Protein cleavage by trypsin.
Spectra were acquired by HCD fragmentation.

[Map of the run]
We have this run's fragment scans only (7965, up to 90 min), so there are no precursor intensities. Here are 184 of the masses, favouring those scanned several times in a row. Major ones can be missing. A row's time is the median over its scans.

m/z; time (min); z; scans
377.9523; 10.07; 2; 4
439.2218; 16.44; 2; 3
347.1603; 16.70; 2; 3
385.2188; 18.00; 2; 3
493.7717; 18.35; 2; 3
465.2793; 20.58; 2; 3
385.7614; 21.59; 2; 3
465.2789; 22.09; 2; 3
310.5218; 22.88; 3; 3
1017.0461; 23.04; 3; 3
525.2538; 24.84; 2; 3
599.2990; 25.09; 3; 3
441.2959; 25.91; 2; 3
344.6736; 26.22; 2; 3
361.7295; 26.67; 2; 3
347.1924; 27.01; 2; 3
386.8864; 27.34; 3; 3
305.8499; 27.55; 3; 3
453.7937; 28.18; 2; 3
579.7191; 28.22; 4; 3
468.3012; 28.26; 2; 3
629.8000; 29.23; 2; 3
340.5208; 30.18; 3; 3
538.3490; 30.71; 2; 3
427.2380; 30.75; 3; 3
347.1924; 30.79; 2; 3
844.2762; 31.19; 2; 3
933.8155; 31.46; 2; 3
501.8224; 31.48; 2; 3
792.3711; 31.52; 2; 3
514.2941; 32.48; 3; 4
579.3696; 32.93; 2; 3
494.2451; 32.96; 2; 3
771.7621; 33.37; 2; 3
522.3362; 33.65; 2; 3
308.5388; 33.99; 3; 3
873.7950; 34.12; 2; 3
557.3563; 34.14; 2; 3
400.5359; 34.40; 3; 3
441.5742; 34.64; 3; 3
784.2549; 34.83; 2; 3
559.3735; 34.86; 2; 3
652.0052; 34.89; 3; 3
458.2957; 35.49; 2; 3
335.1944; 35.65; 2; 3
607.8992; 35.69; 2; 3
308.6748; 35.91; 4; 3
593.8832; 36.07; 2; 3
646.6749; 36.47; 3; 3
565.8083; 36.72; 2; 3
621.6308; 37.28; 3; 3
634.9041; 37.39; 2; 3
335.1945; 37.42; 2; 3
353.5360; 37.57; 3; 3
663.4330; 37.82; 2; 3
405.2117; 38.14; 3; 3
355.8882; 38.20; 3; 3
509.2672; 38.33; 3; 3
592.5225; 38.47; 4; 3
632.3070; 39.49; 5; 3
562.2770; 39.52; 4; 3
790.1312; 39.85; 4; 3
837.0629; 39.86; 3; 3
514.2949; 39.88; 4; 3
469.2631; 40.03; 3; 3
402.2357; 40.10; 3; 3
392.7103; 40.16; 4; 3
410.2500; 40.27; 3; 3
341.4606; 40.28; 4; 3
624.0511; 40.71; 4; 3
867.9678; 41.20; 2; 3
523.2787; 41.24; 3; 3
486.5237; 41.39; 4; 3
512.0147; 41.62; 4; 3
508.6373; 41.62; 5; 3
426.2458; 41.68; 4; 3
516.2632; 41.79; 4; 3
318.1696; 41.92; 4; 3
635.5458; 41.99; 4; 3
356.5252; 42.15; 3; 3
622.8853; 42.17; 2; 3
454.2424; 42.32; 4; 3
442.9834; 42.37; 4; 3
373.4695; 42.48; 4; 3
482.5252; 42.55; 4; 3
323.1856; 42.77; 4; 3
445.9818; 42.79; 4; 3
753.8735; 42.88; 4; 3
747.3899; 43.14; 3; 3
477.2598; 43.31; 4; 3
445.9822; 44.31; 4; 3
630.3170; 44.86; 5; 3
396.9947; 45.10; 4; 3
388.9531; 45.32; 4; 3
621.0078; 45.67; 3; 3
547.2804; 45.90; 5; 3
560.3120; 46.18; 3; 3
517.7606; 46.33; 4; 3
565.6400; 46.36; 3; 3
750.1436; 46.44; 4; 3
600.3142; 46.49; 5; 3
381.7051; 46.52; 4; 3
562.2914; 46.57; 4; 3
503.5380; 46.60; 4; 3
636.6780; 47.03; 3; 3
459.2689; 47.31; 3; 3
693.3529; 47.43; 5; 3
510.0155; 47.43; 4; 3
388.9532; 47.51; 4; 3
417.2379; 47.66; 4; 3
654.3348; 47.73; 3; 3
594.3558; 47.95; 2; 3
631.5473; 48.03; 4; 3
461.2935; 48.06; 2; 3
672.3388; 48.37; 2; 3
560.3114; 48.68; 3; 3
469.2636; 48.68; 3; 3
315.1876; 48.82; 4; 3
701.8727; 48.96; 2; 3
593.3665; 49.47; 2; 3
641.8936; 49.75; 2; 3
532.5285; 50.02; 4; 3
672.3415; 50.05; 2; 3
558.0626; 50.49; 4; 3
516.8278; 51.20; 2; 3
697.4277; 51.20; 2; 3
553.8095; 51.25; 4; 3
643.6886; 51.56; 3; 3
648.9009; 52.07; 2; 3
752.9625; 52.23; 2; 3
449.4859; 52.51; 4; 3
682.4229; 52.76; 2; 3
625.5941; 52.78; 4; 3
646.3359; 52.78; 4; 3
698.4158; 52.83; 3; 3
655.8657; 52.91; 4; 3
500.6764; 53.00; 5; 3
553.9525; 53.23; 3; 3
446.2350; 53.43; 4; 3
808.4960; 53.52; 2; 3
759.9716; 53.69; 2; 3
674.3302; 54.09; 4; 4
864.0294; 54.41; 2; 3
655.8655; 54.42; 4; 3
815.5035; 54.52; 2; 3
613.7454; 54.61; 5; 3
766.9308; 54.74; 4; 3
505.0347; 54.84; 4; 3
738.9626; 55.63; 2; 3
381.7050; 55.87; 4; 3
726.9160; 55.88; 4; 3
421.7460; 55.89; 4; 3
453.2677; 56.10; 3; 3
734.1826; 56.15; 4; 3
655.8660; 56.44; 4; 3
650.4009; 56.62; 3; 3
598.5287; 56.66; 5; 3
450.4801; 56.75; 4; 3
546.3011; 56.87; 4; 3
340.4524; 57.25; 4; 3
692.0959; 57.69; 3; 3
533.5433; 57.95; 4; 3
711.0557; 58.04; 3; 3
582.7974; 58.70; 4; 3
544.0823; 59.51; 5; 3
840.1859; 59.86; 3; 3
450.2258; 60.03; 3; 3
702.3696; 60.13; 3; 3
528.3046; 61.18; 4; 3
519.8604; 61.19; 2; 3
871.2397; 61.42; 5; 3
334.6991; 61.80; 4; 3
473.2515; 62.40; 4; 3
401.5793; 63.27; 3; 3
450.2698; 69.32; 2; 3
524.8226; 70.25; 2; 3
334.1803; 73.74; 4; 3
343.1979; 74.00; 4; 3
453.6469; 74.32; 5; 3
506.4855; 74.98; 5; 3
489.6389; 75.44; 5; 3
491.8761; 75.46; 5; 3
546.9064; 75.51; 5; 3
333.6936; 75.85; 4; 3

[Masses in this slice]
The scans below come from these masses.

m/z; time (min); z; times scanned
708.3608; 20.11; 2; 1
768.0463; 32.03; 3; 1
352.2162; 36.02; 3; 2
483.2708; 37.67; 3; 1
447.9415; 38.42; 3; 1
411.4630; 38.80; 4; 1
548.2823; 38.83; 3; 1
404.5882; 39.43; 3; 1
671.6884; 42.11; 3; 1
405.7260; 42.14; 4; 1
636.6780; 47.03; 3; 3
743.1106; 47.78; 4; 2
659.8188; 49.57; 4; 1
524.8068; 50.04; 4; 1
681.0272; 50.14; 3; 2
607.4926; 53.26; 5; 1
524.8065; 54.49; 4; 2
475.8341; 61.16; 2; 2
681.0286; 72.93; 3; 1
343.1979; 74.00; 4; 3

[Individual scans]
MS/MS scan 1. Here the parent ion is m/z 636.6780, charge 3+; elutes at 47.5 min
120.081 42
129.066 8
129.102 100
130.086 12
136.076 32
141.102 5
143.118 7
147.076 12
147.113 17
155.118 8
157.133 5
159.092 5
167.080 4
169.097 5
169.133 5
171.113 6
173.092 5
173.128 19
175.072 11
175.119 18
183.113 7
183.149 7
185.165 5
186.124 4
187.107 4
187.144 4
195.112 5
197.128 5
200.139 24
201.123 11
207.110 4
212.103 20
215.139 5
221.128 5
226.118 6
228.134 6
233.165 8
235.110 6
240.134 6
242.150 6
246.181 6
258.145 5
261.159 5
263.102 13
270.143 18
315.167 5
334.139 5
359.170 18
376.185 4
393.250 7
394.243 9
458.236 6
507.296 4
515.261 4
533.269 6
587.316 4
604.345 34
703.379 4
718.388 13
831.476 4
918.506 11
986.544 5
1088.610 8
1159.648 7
Peptide: SSIFDAKAGISLNPNFVK (0.99)
Peak labels:
ion	m/z
F immonium	120.081
y1-H2O	129.102
y1-NH3	130.086
a2	147.076
y1	147.113
b2	175.072
y3++	197.128
internal GIS-H2O	240.134
internal AGI	242.150
y2	246.181
internal GIS	258.145
b3-H2O	270.143
internal DAK	315.167
internal FDA	334.139
internal PNF	359.170
internal IFD	376.185
y3	393.250
y4	507.296
y5-NH3	587.316
y5	604.345
y6	718.388
y7	831.476
y8	918.506
y10	1088.610
y11	1159.648

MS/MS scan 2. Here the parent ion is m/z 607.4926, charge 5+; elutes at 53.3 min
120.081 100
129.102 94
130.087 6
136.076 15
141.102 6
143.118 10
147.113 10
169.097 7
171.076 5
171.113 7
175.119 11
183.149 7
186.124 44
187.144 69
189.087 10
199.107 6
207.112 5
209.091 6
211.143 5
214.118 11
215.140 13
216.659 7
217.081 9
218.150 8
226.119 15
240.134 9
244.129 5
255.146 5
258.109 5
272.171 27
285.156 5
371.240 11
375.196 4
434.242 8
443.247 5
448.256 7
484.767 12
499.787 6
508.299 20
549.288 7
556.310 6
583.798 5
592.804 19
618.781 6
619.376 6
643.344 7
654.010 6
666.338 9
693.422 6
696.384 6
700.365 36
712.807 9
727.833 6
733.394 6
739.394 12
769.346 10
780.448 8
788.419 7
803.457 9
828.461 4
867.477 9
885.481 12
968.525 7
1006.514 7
Peptide: IPTDQEVNDHSFATFFSETSSGKHVPR (0.99)
Peak labels:
ion	m/z
F immonium	120.081
internal TS-H2O	171.076
internal PT-CO	171.113
y1	175.119
a2	183.149
y3++	186.124
internal TS	189.087
internal PT	199.107
b2	211.143
internal VN	214.118
internal TD	217.081
y2-NH3	255.146
internal QE	258.109
y2	272.171
y3	371.240
y8++	434.242
y9++	484.767
y4	508.299
y10++	549.288
y11-H2O++	583.798
y11++	592.804
b11++	618.781
y12++	666.338
y6	693.422
b13++	727.833
b14-H2O++	769.346
y7	780.448
y8	867.477
y9	968.525

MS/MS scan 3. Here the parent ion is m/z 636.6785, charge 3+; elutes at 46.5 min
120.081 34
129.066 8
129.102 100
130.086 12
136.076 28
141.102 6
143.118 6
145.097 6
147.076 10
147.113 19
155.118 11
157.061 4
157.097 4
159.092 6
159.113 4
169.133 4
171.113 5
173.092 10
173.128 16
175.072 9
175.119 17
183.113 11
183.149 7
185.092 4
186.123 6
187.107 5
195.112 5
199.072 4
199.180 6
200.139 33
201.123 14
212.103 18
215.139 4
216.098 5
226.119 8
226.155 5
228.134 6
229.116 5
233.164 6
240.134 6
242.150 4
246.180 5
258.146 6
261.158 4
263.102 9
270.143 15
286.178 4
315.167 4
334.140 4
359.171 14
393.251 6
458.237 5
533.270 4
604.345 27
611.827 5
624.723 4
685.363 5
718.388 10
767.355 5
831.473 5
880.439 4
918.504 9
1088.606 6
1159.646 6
The same precursor as scan 1. Shared peaks include that scan's y2, y3, y5, y6, y7, y8, y10 and y11.
Peptide: SSIFDAKAGISLNPNFVK (0.99)
Peak labels:
ion	m/z
F immonium	120.081
y1-H2O	129.102
y1-NH3	130.086
a2	147.076
y1	147.113
b2-H2O	157.061
b2	175.072
internal GIS-H2O	240.134
internal AGI	242.150
y2	246.180
internal GIS	258.146
b3-H2O	270.143
internal DAK	315.167
internal FDA	334.140
internal PNF	359.171
y3	393.251
internal PNFV	458.237
y5	604.345
y6	718.388
y7	831.473
y8	918.504
y10	1088.606
y11	1159.646

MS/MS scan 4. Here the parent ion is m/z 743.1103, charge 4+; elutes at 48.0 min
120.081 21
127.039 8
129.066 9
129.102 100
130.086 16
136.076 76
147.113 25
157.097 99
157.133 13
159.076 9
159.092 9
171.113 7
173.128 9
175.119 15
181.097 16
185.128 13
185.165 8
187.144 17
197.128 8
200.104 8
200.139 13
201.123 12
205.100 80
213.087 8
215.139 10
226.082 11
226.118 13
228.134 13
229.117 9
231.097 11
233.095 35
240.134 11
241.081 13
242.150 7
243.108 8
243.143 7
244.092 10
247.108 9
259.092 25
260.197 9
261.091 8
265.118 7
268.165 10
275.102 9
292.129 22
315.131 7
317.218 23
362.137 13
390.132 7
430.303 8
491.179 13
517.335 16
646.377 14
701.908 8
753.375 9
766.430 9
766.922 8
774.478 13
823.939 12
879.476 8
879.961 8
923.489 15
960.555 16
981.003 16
Peptide: TMEEYQNLDAQDESLNKWKESLGLK (0.99)
Peak labels:
ion	m/z
y1-H2O	129.102
y1-NH3	130.086
Y immonium	136.076
y1	147.113
W immonium	159.092
a2	205.100
b2	233.095
y2	260.197
internal DAQ	315.131
y3	317.218
b3	362.137
internal MEE	390.132
y4	430.303
b4	491.179
y5	517.335
y6	646.377
y12++	701.908
y13++	766.430
y7	774.478
y14++	823.939
y16++	923.489
y8	960.555
y17++	981.003

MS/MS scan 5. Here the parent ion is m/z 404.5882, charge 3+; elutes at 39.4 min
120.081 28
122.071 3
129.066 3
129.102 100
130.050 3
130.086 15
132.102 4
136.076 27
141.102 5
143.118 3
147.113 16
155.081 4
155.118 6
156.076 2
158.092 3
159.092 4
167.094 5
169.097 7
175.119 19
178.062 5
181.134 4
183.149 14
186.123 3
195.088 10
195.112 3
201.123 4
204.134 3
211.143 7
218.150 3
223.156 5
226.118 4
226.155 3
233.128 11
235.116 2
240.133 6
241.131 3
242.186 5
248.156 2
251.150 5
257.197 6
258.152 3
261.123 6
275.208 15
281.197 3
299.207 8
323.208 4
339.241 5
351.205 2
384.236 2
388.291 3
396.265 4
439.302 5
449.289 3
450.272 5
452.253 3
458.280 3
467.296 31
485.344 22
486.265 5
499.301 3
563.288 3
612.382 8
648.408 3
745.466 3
Peptide: KVAPAPYPIKK (0.99)
Peak labels:
ion	m/z
y1-H2O	129.102
y1-NH3	130.086
Y immonium	136.076
b3-H2O++	141.102
y1	147.113
b2-NH3	211.143
internal APA	240.133
y2-H2O	257.197
y2	275.208
b3-H2O	281.197
b3	299.207
internal PIK	339.241
y3	388.291
a5	439.302
b5-H2O	449.289
b5-NH3	450.272
b5	467.296
y4	485.344
y5	648.408
y6	745.466

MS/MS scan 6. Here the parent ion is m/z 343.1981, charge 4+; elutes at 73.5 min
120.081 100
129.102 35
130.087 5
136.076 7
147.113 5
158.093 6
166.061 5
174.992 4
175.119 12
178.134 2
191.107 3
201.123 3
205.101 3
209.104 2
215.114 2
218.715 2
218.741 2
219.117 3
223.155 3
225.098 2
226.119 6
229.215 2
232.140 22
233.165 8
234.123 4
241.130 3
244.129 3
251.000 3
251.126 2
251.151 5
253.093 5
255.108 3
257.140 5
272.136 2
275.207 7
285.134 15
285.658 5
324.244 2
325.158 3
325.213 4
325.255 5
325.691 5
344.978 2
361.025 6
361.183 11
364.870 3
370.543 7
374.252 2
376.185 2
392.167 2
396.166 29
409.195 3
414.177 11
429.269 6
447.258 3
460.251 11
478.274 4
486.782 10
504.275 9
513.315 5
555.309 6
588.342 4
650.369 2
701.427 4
Peptide: FLHDRIKVEGR (0.99)
Peak labels:
ion	m/z
F immonium	120.081
y1-NH3	158.093
y1	175.119
y2-NH3	215.114
internal LH-CO	223.155
internal HD-CO	225.098
y2	232.140
a2	233.165
internal LH	251.151
internal HD	253.093
internal DR	272.136
y3	361.183
y9+++	370.543
internal HDR	409.195
y7++	429.269
y4	460.251
y8-NH3++	478.274
y8++	486.782
internal DRIK	513.315
y9++	555.309
y5	588.342
y6	701.427

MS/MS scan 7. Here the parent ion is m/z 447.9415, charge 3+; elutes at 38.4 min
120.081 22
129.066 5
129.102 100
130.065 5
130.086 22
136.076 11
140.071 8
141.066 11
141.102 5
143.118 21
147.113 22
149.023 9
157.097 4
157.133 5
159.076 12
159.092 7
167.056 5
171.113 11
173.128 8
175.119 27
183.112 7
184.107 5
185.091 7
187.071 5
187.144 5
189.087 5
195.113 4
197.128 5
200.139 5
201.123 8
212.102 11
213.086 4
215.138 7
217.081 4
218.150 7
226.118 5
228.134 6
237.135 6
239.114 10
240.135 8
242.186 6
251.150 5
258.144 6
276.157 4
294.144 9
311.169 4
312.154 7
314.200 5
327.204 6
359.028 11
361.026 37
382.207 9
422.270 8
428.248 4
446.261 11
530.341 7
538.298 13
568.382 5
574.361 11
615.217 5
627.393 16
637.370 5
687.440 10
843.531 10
Peptide: QTVAVGVIKAVEK (0.99)
Peak labels:
ion	m/z
y1-H2O	129.102
y1-NH3	130.086
y1	147.113
b2-H2O	212.102
b2-NH3	213.086
internal AVG	228.134
y2-H2O	258.144
y2	276.157
b3-H2O	311.169
b3-NH3	312.154
internal VAVG	327.204
b4-H2O	382.207
y8++	422.270
y4-H2O	428.248
y4	446.261
b6-H2O	538.298
y5	574.361
b7-H2O	637.370
y6	687.440
y8	843.531

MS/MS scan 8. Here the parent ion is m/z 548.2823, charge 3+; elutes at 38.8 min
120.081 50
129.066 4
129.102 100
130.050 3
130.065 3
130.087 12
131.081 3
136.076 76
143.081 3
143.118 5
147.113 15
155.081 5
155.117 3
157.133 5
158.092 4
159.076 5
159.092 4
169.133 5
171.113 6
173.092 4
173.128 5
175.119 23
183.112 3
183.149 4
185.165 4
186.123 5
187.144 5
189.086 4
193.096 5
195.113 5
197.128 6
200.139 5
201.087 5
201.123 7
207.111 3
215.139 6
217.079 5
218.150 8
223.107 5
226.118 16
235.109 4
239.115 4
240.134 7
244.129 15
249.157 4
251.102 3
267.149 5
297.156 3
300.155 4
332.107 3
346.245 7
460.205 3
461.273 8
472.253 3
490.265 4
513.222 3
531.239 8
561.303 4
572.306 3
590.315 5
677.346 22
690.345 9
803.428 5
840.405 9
Peptide: FDKVAELYSEDKAK (0.99)
Peak labels:
ion	m/z
F immonium	120.081
y1-H2O	129.102
y1-NH3	130.087
Y immonium	136.076
internal VA-CO	143.118
y1	147.113
internal VA	171.113
internal AE-CO	173.092
y2-H2O	200.139
internal AE	201.087
y2-NH3	201.123
y2	218.150
internal YS-CO	223.107
a2	235.109
internal DK	244.129
internal YS	251.102
internal VAE	300.155
internal SED	332.107
y3	346.245
internal SEDK	460.205
y4	461.273
b4-H2O	472.253
b4	490.265
b5	561.303
y5-H2O	572.306
y5	590.315
y6	677.346
b6	690.345
b7	803.428
y7	840.405

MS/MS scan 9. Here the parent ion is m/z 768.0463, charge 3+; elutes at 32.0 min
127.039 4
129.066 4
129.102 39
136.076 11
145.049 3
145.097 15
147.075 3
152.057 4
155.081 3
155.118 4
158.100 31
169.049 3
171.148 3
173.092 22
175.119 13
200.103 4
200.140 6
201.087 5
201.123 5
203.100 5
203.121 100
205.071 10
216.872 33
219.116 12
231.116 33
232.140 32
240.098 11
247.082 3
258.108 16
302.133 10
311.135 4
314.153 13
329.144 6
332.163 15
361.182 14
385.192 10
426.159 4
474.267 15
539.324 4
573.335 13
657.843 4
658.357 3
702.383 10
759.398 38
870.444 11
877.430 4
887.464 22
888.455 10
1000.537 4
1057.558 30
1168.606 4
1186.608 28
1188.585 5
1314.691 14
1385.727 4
Peptide: MVTAEQADAAKEGLQGEVIEGR (0.99)
Peak labels:
ion	m/z
internal TA-CO	145.097
internal TA-H2O	155.081
internal TA	173.092
y1	175.119
internal QA	200.103
internal AK	200.140
internal AE	201.087
internal VT	201.123
a2	203.121
b2	231.116
y2	232.140
internal EQ-H2O	240.098
internal EQ	258.108
internal TAE	302.133
internal AEQ-H2O	311.135
b3-H2O	314.153
internal AEQ	329.144
b3	332.163
y3	361.182
b4-H2O	385.192
y4	474.267
y5	573.335
y12++	657.843
y6	702.383
y7	759.398
y8-NH3	870.444
y17-NH3++	877.430
y8	887.464
y9	1000.537
y10	1057.558
y11-H2O	1168.606
y11	1186.608
y12	1314.691
y13	1385.727

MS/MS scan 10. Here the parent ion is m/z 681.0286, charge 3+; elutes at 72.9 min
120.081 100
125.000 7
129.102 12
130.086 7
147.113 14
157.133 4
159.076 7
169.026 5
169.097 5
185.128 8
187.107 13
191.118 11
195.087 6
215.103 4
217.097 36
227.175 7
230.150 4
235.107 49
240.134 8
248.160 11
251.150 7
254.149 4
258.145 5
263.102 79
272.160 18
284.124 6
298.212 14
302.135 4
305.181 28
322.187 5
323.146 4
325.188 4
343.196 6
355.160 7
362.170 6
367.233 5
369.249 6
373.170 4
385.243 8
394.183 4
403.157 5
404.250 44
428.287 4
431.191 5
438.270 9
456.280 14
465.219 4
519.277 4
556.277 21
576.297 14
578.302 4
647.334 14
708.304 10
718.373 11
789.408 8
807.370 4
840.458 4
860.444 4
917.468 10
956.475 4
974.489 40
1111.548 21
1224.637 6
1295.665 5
Peptide: FDVSALLALHGGAAAAGDVGTK (0.99)
Peak labels:
ion	m/z
F immonium	120.081
y1-H2O	129.102
y1-NH3	130.086
y1	147.113
internal AL-CO	157.133
internal SA	159.076
internal VS-H2O	169.097
internal AL	185.128
internal VS	187.107
internal HG	195.087
internal DV	215.103
internal LL	227.175
y2-H2O	230.150
a2	235.107
internal VSA-H2O	240.134
y2	248.160
internal LH	251.150
internal SAL-H2O	254.149
internal VSA	258.145
b2	263.102
internal SAL	272.160
internal DVS-H2O	284.124
internal ALL	298.212
internal DVS	302.135
y3	305.181
internal ALH	322.187
internal HGGA	323.146
b3	362.170
internal ALLA	369.249
internal DVSA	373.170
internal SALL	385.243
y4	404.250
b4-H2O	431.191
y5	519.277
y13++	556.277
y6	576.297
y7	647.334
y8	718.373
y9	789.408
y19++	840.458
y10	860.444
y11	917.468
y12-H2O	956.475
y12	974.489
y13	1111.548
y14	1224.637
y15	1295.665

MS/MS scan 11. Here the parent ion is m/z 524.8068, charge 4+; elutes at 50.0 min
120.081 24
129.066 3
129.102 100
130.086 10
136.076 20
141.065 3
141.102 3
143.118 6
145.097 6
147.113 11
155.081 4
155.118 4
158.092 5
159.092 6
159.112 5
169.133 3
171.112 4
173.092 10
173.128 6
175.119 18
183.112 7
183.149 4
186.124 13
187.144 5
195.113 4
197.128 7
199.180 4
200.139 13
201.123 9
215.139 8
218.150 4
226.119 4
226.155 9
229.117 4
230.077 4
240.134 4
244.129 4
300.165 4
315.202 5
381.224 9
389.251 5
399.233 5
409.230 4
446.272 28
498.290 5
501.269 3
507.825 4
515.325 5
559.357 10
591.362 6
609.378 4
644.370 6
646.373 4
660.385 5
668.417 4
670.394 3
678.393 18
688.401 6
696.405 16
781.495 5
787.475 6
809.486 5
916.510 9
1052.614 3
Peptide: ELRPLSITAAKEVEIGGGKK (0.99)
Peak labels:
ion	m/z
y1-H2O	129.102
y1-NH3	130.086
y1	147.113
a2	215.139
internal TAA-H2O	226.119
b4-NH3++	240.134
internal TAA	244.129
internal GGGK	300.165
y3-NH3	315.202
b3-H2O	381.224
y4	389.251
b3	399.233
y5	446.272
y6	559.357
b5-H2O	591.362
b5	609.378
y13++	644.370
b12-H2O++	646.373
y7-H2O	670.394
b6-H2O	678.393
y7	688.401
b6	696.405
a7	781.495
y8	787.475
b7	809.486
y9	916.510
b10	1052.614

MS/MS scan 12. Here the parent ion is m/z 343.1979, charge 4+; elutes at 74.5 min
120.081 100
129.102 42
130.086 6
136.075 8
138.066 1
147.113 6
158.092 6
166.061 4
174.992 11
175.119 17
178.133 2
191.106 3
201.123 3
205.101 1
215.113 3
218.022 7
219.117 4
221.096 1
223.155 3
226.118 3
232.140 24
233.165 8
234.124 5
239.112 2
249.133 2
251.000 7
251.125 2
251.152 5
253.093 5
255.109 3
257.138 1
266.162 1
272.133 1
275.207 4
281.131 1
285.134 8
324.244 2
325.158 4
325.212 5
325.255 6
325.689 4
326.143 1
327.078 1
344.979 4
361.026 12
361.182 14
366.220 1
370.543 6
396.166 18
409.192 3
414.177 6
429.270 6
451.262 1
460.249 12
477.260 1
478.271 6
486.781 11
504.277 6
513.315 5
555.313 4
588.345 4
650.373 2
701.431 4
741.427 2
Same precursor as scan 6. Recurring here: that scan's y3, y4, y5, y6, y7++, y8++, y9++ and y9+++.
Peptide: FLHDRIKVEGR (0.99)
Peak labels:
ion	m/z
F immonium	120.081
y1-NH3	158.092
y1	175.119
y2-NH3	215.113
internal LH-CO	223.155
y2	232.140
a2	233.165
internal LH	251.152
internal HD	253.093
internal DR	272.133
y3	361.182
y9+++	370.543
internal HDR	409.192
y7++	429.270
y4	460.249
y8-NH3++	478.271
y8++	486.781
internal DRIK	513.315
y9++	555.313
y5	588.345
y6	701.431

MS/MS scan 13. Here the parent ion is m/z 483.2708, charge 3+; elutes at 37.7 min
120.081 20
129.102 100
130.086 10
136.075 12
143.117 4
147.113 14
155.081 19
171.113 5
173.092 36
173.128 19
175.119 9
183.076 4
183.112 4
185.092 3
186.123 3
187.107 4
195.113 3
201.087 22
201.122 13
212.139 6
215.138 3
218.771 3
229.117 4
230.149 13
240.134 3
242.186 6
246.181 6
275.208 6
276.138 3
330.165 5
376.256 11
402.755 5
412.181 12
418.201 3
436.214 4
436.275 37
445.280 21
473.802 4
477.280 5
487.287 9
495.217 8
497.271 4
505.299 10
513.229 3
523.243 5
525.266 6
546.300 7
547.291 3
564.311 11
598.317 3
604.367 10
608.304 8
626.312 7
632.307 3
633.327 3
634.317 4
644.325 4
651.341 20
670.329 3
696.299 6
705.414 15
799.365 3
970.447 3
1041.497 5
Peptide: EGKDLTVTVETKK (0.99)
Peak labels:
ion	m/z
y1-H2O	129.102
y1-NH3	130.086
y1	147.113
y2	275.208
internal DLT	330.165
y3	376.256
b4-H2O	412.181
y4-H2O	487.287
y4	505.299
b5-H2O	525.266
y5	604.367
b6-H2O	626.312
b6	644.325
y6	705.414

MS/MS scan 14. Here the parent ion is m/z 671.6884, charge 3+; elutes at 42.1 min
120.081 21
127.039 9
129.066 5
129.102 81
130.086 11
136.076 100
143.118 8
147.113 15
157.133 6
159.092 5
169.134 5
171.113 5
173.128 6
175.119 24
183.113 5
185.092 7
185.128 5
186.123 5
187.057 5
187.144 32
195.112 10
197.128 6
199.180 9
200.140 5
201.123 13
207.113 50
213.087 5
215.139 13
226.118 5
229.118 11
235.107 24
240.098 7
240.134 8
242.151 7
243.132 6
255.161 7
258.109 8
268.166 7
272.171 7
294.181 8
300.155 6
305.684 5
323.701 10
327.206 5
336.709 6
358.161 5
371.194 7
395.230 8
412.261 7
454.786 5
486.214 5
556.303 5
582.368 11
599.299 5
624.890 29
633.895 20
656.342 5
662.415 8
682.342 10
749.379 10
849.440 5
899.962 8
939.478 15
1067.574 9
Peptide: YALDLEQIKGTVSAETFK (0.90)
Peak labels:
ion	m/z
F immonium	120.081
y1-H2O	129.102
y1-NH3	130.086
Y immonium	136.076
y1	147.113
a2	207.113
b2	235.107
y2	294.181
internal ALD	300.155
internal DLE	358.161
internal LEQ	371.194
y3	395.230
y6	682.342
y9	939.478
y10	1067.574

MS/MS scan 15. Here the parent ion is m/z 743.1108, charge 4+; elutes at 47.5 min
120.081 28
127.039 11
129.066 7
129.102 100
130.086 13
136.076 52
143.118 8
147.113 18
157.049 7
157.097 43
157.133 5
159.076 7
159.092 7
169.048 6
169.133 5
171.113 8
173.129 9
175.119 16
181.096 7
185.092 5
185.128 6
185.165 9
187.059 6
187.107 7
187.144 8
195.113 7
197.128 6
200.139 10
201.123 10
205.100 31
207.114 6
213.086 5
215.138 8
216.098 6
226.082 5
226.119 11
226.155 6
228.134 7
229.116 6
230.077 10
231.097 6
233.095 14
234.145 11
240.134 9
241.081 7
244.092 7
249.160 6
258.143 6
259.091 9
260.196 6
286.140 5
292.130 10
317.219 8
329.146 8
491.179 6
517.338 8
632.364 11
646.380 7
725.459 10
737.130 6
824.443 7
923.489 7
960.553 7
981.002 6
The same precursor as scan 4. Recurring here: that scan's y1, y2, y3, y5, y6, y8, y16++ and y17++.
Peptide: TMEEYQNLDAQDESLNKWKESLGLK (0.90)
Peak labels:
ion	m/z
y1-H2O	129.102
y1-NH3	130.086
Y immonium	136.076
y1	147.113
W immonium	159.092
a2	205.100
b2	233.095
internal SLG-H2O	240.134
internal SLG	258.143
y2	260.196
y3	317.219
b4	491.179
y5	517.338
y6	646.380
y16++	923.489
y8	960.553
y17++	981.002

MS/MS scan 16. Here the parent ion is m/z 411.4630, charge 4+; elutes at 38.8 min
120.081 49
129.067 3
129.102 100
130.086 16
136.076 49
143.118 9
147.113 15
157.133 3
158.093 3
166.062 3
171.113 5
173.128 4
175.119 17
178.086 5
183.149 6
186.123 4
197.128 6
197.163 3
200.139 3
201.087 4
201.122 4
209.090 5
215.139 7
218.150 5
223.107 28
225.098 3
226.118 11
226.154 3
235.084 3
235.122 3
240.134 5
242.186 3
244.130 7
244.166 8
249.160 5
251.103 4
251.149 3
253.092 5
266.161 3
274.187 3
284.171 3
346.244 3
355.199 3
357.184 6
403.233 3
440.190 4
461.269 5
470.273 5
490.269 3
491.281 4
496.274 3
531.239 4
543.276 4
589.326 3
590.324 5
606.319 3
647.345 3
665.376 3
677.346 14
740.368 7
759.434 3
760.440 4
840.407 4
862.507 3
The same neutral mass as scan 8, at another charge and at about the same time. Shared peaks include scan 8's b4, y1, y2, y3, y4, y6 and y7.
Peptide: FDKVAELYSEDKAK (0.99)
Peak labels:
ion	m/z
F immonium	120.081
y1-H2O	129.102
y1-NH3	130.086
Y immonium	136.076
y1	147.113
y2-H2O	200.139
y2-NH3	201.122
y2	218.150
y3	346.244
y4	461.269
b4	490.269
y6	677.346
y7	840.407

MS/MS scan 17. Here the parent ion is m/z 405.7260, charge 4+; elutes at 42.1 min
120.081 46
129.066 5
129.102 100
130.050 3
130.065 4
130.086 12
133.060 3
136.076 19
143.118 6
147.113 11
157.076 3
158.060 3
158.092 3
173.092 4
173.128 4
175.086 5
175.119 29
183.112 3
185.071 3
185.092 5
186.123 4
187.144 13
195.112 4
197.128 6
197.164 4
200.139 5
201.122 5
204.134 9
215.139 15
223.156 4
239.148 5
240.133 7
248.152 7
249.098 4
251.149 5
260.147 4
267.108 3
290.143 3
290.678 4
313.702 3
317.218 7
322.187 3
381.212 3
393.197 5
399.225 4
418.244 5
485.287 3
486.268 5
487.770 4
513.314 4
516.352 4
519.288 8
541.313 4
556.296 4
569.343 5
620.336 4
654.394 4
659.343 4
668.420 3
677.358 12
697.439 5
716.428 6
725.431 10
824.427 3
Peptide: AGVVRELAFGTTKDR (0.99)
Peak labels:
ion	m/z
F immonium	120.081
b2	129.066
y1-NH3	158.092
y1	175.119
a3	200.139
y4++	260.147
y2	290.143
y3	418.244
y4	519.288
y5	620.336
y6-H2O	659.343
y6	677.358
a7	697.439
b7	725.431
y7	824.427

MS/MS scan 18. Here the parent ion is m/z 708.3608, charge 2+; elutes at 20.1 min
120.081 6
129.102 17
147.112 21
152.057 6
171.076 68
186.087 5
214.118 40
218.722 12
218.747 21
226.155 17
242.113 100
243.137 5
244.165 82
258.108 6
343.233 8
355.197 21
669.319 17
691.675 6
Peptide: [+42.0106]-AGALENAEQFVPK (0.99)
Peak labels:
ion	m/z
F immonium	120.081
y1-H2O	129.102
y1	147.112
b2	171.076
internal NA	186.087
a3	214.118
y2-H2O	226.155
b3	242.113
y2	244.165
internal EQ	258.108
y3	343.233
b4	355.197
b7	669.319

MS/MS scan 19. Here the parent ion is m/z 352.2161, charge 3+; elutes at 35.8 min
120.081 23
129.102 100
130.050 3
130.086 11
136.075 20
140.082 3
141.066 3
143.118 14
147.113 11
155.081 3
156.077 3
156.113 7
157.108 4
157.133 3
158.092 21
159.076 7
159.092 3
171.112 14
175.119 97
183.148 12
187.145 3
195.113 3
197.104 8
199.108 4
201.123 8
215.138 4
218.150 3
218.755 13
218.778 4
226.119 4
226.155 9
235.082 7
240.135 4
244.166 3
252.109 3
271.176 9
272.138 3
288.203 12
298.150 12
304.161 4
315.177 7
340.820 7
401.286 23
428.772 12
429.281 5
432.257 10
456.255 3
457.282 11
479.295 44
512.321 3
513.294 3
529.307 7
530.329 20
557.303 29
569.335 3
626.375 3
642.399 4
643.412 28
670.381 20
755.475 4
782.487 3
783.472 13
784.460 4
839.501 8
Peptide: ASRLLELPR (0.45)
Peak labels:
ion	m/z
b2-H2O	141.066
y1-H2O	157.108
b3++	158.092
b2	159.076
y1	175.119
b5++	271.176
b3-NH3	298.150
b3	315.177
b8-NH3++	432.257
internal RLLE	512.321
b6	670.381
a7	755.475
b7	783.472

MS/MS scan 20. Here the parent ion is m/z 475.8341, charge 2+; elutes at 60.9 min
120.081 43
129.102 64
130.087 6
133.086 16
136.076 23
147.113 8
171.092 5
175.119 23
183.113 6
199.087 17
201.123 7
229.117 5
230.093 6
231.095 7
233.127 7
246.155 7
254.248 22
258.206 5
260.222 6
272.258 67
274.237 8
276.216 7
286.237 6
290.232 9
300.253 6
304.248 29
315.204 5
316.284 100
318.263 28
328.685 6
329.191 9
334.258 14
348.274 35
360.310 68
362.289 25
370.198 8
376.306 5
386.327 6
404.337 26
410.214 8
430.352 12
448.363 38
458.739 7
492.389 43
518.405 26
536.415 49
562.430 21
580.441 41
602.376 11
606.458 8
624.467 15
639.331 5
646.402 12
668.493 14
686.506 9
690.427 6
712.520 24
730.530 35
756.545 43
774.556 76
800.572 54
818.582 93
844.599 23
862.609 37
Peptide: none found

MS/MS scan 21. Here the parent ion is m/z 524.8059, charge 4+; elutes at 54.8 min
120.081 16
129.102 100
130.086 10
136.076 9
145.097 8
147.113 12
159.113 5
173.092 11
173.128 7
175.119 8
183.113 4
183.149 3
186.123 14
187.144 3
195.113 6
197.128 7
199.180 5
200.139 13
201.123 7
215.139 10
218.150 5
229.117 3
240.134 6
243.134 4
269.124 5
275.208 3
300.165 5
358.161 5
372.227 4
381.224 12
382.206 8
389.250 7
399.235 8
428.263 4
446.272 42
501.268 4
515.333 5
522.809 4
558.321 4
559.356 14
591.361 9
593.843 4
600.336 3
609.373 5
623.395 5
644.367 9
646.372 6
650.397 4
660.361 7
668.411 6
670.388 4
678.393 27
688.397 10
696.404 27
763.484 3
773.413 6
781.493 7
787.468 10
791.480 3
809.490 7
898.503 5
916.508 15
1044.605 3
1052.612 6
The same precursor as scan 11, but 5 min later. Recurring here: that scan's y1, y4, y5, y6, y7, y8, y9 and y13++.
Peptide: ELRPLSITAAKEVEIGGGKK (0.99)
Peak labels:
ion	m/z
y1-H2O	129.102
y1-NH3	130.086
internal TA-CO	145.097
y1	147.113
internal TA	173.092
internal LS-CO	173.128
internal LS-H2O	183.113
internal GK	186.123
internal AK	200.139
internal LS	201.123
a2	215.139
internal EV	229.117
b4-NH3++	240.134
b2	243.134
y2	275.208
internal GGGK	300.165
internal EVE	358.161
y4-NH3	372.227
b3-H2O	381.224
b3-NH3	382.206
y4	389.250
b3	399.235
y5	446.272
y10++	522.809
y11++	558.321
y6	559.356
b5-H2O	591.361
y12++	593.843
b5	609.373
y13++	644.367
b12-H2O++	646.372
a6	668.411
y7-H2O	670.388
b6-H2O	678.393
y7	688.397
b6	696.404
a7	781.493
y8	787.468
b7-H2O	791.480
b7	809.490
y9-H2O	898.503
y9	916.508
y10	1044.605
b10	1052.612

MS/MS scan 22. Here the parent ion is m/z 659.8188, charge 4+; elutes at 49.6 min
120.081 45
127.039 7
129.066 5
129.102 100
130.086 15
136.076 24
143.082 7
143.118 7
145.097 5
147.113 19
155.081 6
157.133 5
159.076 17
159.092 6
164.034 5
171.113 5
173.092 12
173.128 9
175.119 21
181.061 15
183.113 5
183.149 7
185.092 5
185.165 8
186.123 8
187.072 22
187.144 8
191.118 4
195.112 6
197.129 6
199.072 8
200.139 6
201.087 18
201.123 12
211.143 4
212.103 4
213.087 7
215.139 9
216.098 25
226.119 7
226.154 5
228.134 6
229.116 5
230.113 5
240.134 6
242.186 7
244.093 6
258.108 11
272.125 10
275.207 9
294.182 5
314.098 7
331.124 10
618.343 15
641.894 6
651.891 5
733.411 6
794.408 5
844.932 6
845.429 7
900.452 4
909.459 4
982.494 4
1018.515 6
Peptide: SQDAAEAFQTGLRFDHESEELKK (0.90)
Peak labels:
ion	m/z
F immonium	120.081
y1-H2O	129.102
y1-NH3	130.086
y1	147.113
b2-NH3	199.072
b2	216.098
internal DAA	258.108
internal AAE	272.125
y2	275.207
b3-NH3	314.098
b3	331.124
y6	733.411
y13++	794.408
y14++	844.932
y7-NH3	845.429
y15-NH3++	900.452
y16++	982.494

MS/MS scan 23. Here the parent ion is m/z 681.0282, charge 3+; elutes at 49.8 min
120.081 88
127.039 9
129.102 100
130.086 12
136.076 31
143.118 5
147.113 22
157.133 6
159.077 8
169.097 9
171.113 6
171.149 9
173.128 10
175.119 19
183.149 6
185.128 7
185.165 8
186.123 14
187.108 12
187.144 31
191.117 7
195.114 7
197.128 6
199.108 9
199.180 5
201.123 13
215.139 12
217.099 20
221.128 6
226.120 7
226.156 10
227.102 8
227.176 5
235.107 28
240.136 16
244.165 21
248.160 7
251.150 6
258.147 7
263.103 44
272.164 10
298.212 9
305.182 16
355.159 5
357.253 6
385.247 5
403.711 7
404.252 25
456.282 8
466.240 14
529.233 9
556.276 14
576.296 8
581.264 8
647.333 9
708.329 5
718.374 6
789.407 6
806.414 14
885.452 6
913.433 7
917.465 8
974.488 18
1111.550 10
Same precursor as scan 10, but 23 min earlier. Shared peaks include that scan's y6, y7, y8, y9, y11, y12, y13 and y13++.
Peptide: FDVSALLALHGGAAAAGDVGTK (0.99)
Peak labels:
ion	m/z
F immonium	120.081
y1-H2O	129.102
y1-NH3	130.086
y1	147.113
a2	235.107
y2	248.160
b2	263.103
internal ALL	298.212
y3	305.182
internal SALL	385.247
y4	404.252
y13++	556.276
y6	576.296
y7	647.333
y8	718.374
y9	789.407
y11	917.465
y12	974.488
y13	1111.550

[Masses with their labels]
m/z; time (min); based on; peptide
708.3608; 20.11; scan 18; [+42.0106]-AGALENAEQFVPK
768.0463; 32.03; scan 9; MVTAEQADAAKEGLQGEVIEGR
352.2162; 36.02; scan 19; ASRLLELPR (only a guess)
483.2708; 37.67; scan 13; EGKDLTVTVETKK
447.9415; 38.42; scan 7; QTVAVGVIKAVEK
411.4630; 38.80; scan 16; FDKVAELYSEDKAK
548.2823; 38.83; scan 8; FDKVAELYSEDKAK
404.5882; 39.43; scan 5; KVAPAPYPIKK
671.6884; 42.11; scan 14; YALDLEQIKGTVSAETFK
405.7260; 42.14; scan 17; AGVVRELAFGTTKDR
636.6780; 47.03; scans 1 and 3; SSIFDAKAGISLNPNFVK
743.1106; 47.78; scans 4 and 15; TMEEYQNLDAQDESLNKWKESLGLK
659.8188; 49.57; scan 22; SQDAAEAFQTGLRFDHESEELKK
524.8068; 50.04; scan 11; ELRPLSITAAKEVEIGGGKK
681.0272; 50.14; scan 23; FDVSALLALHGGAAAAGDVGTK
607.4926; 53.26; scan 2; IPTDQEVNDHSFATFFSETSSGKHVPR
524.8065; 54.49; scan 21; ELRPLSITAAKEVEIGGGKK
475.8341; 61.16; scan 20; probably a PEG-type polymer or detergent, in a series with steps of C2H4O
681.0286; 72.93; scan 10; FDVSALLALHGGAAAAGDVGTK
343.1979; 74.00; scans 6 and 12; FLHDRIKVEGR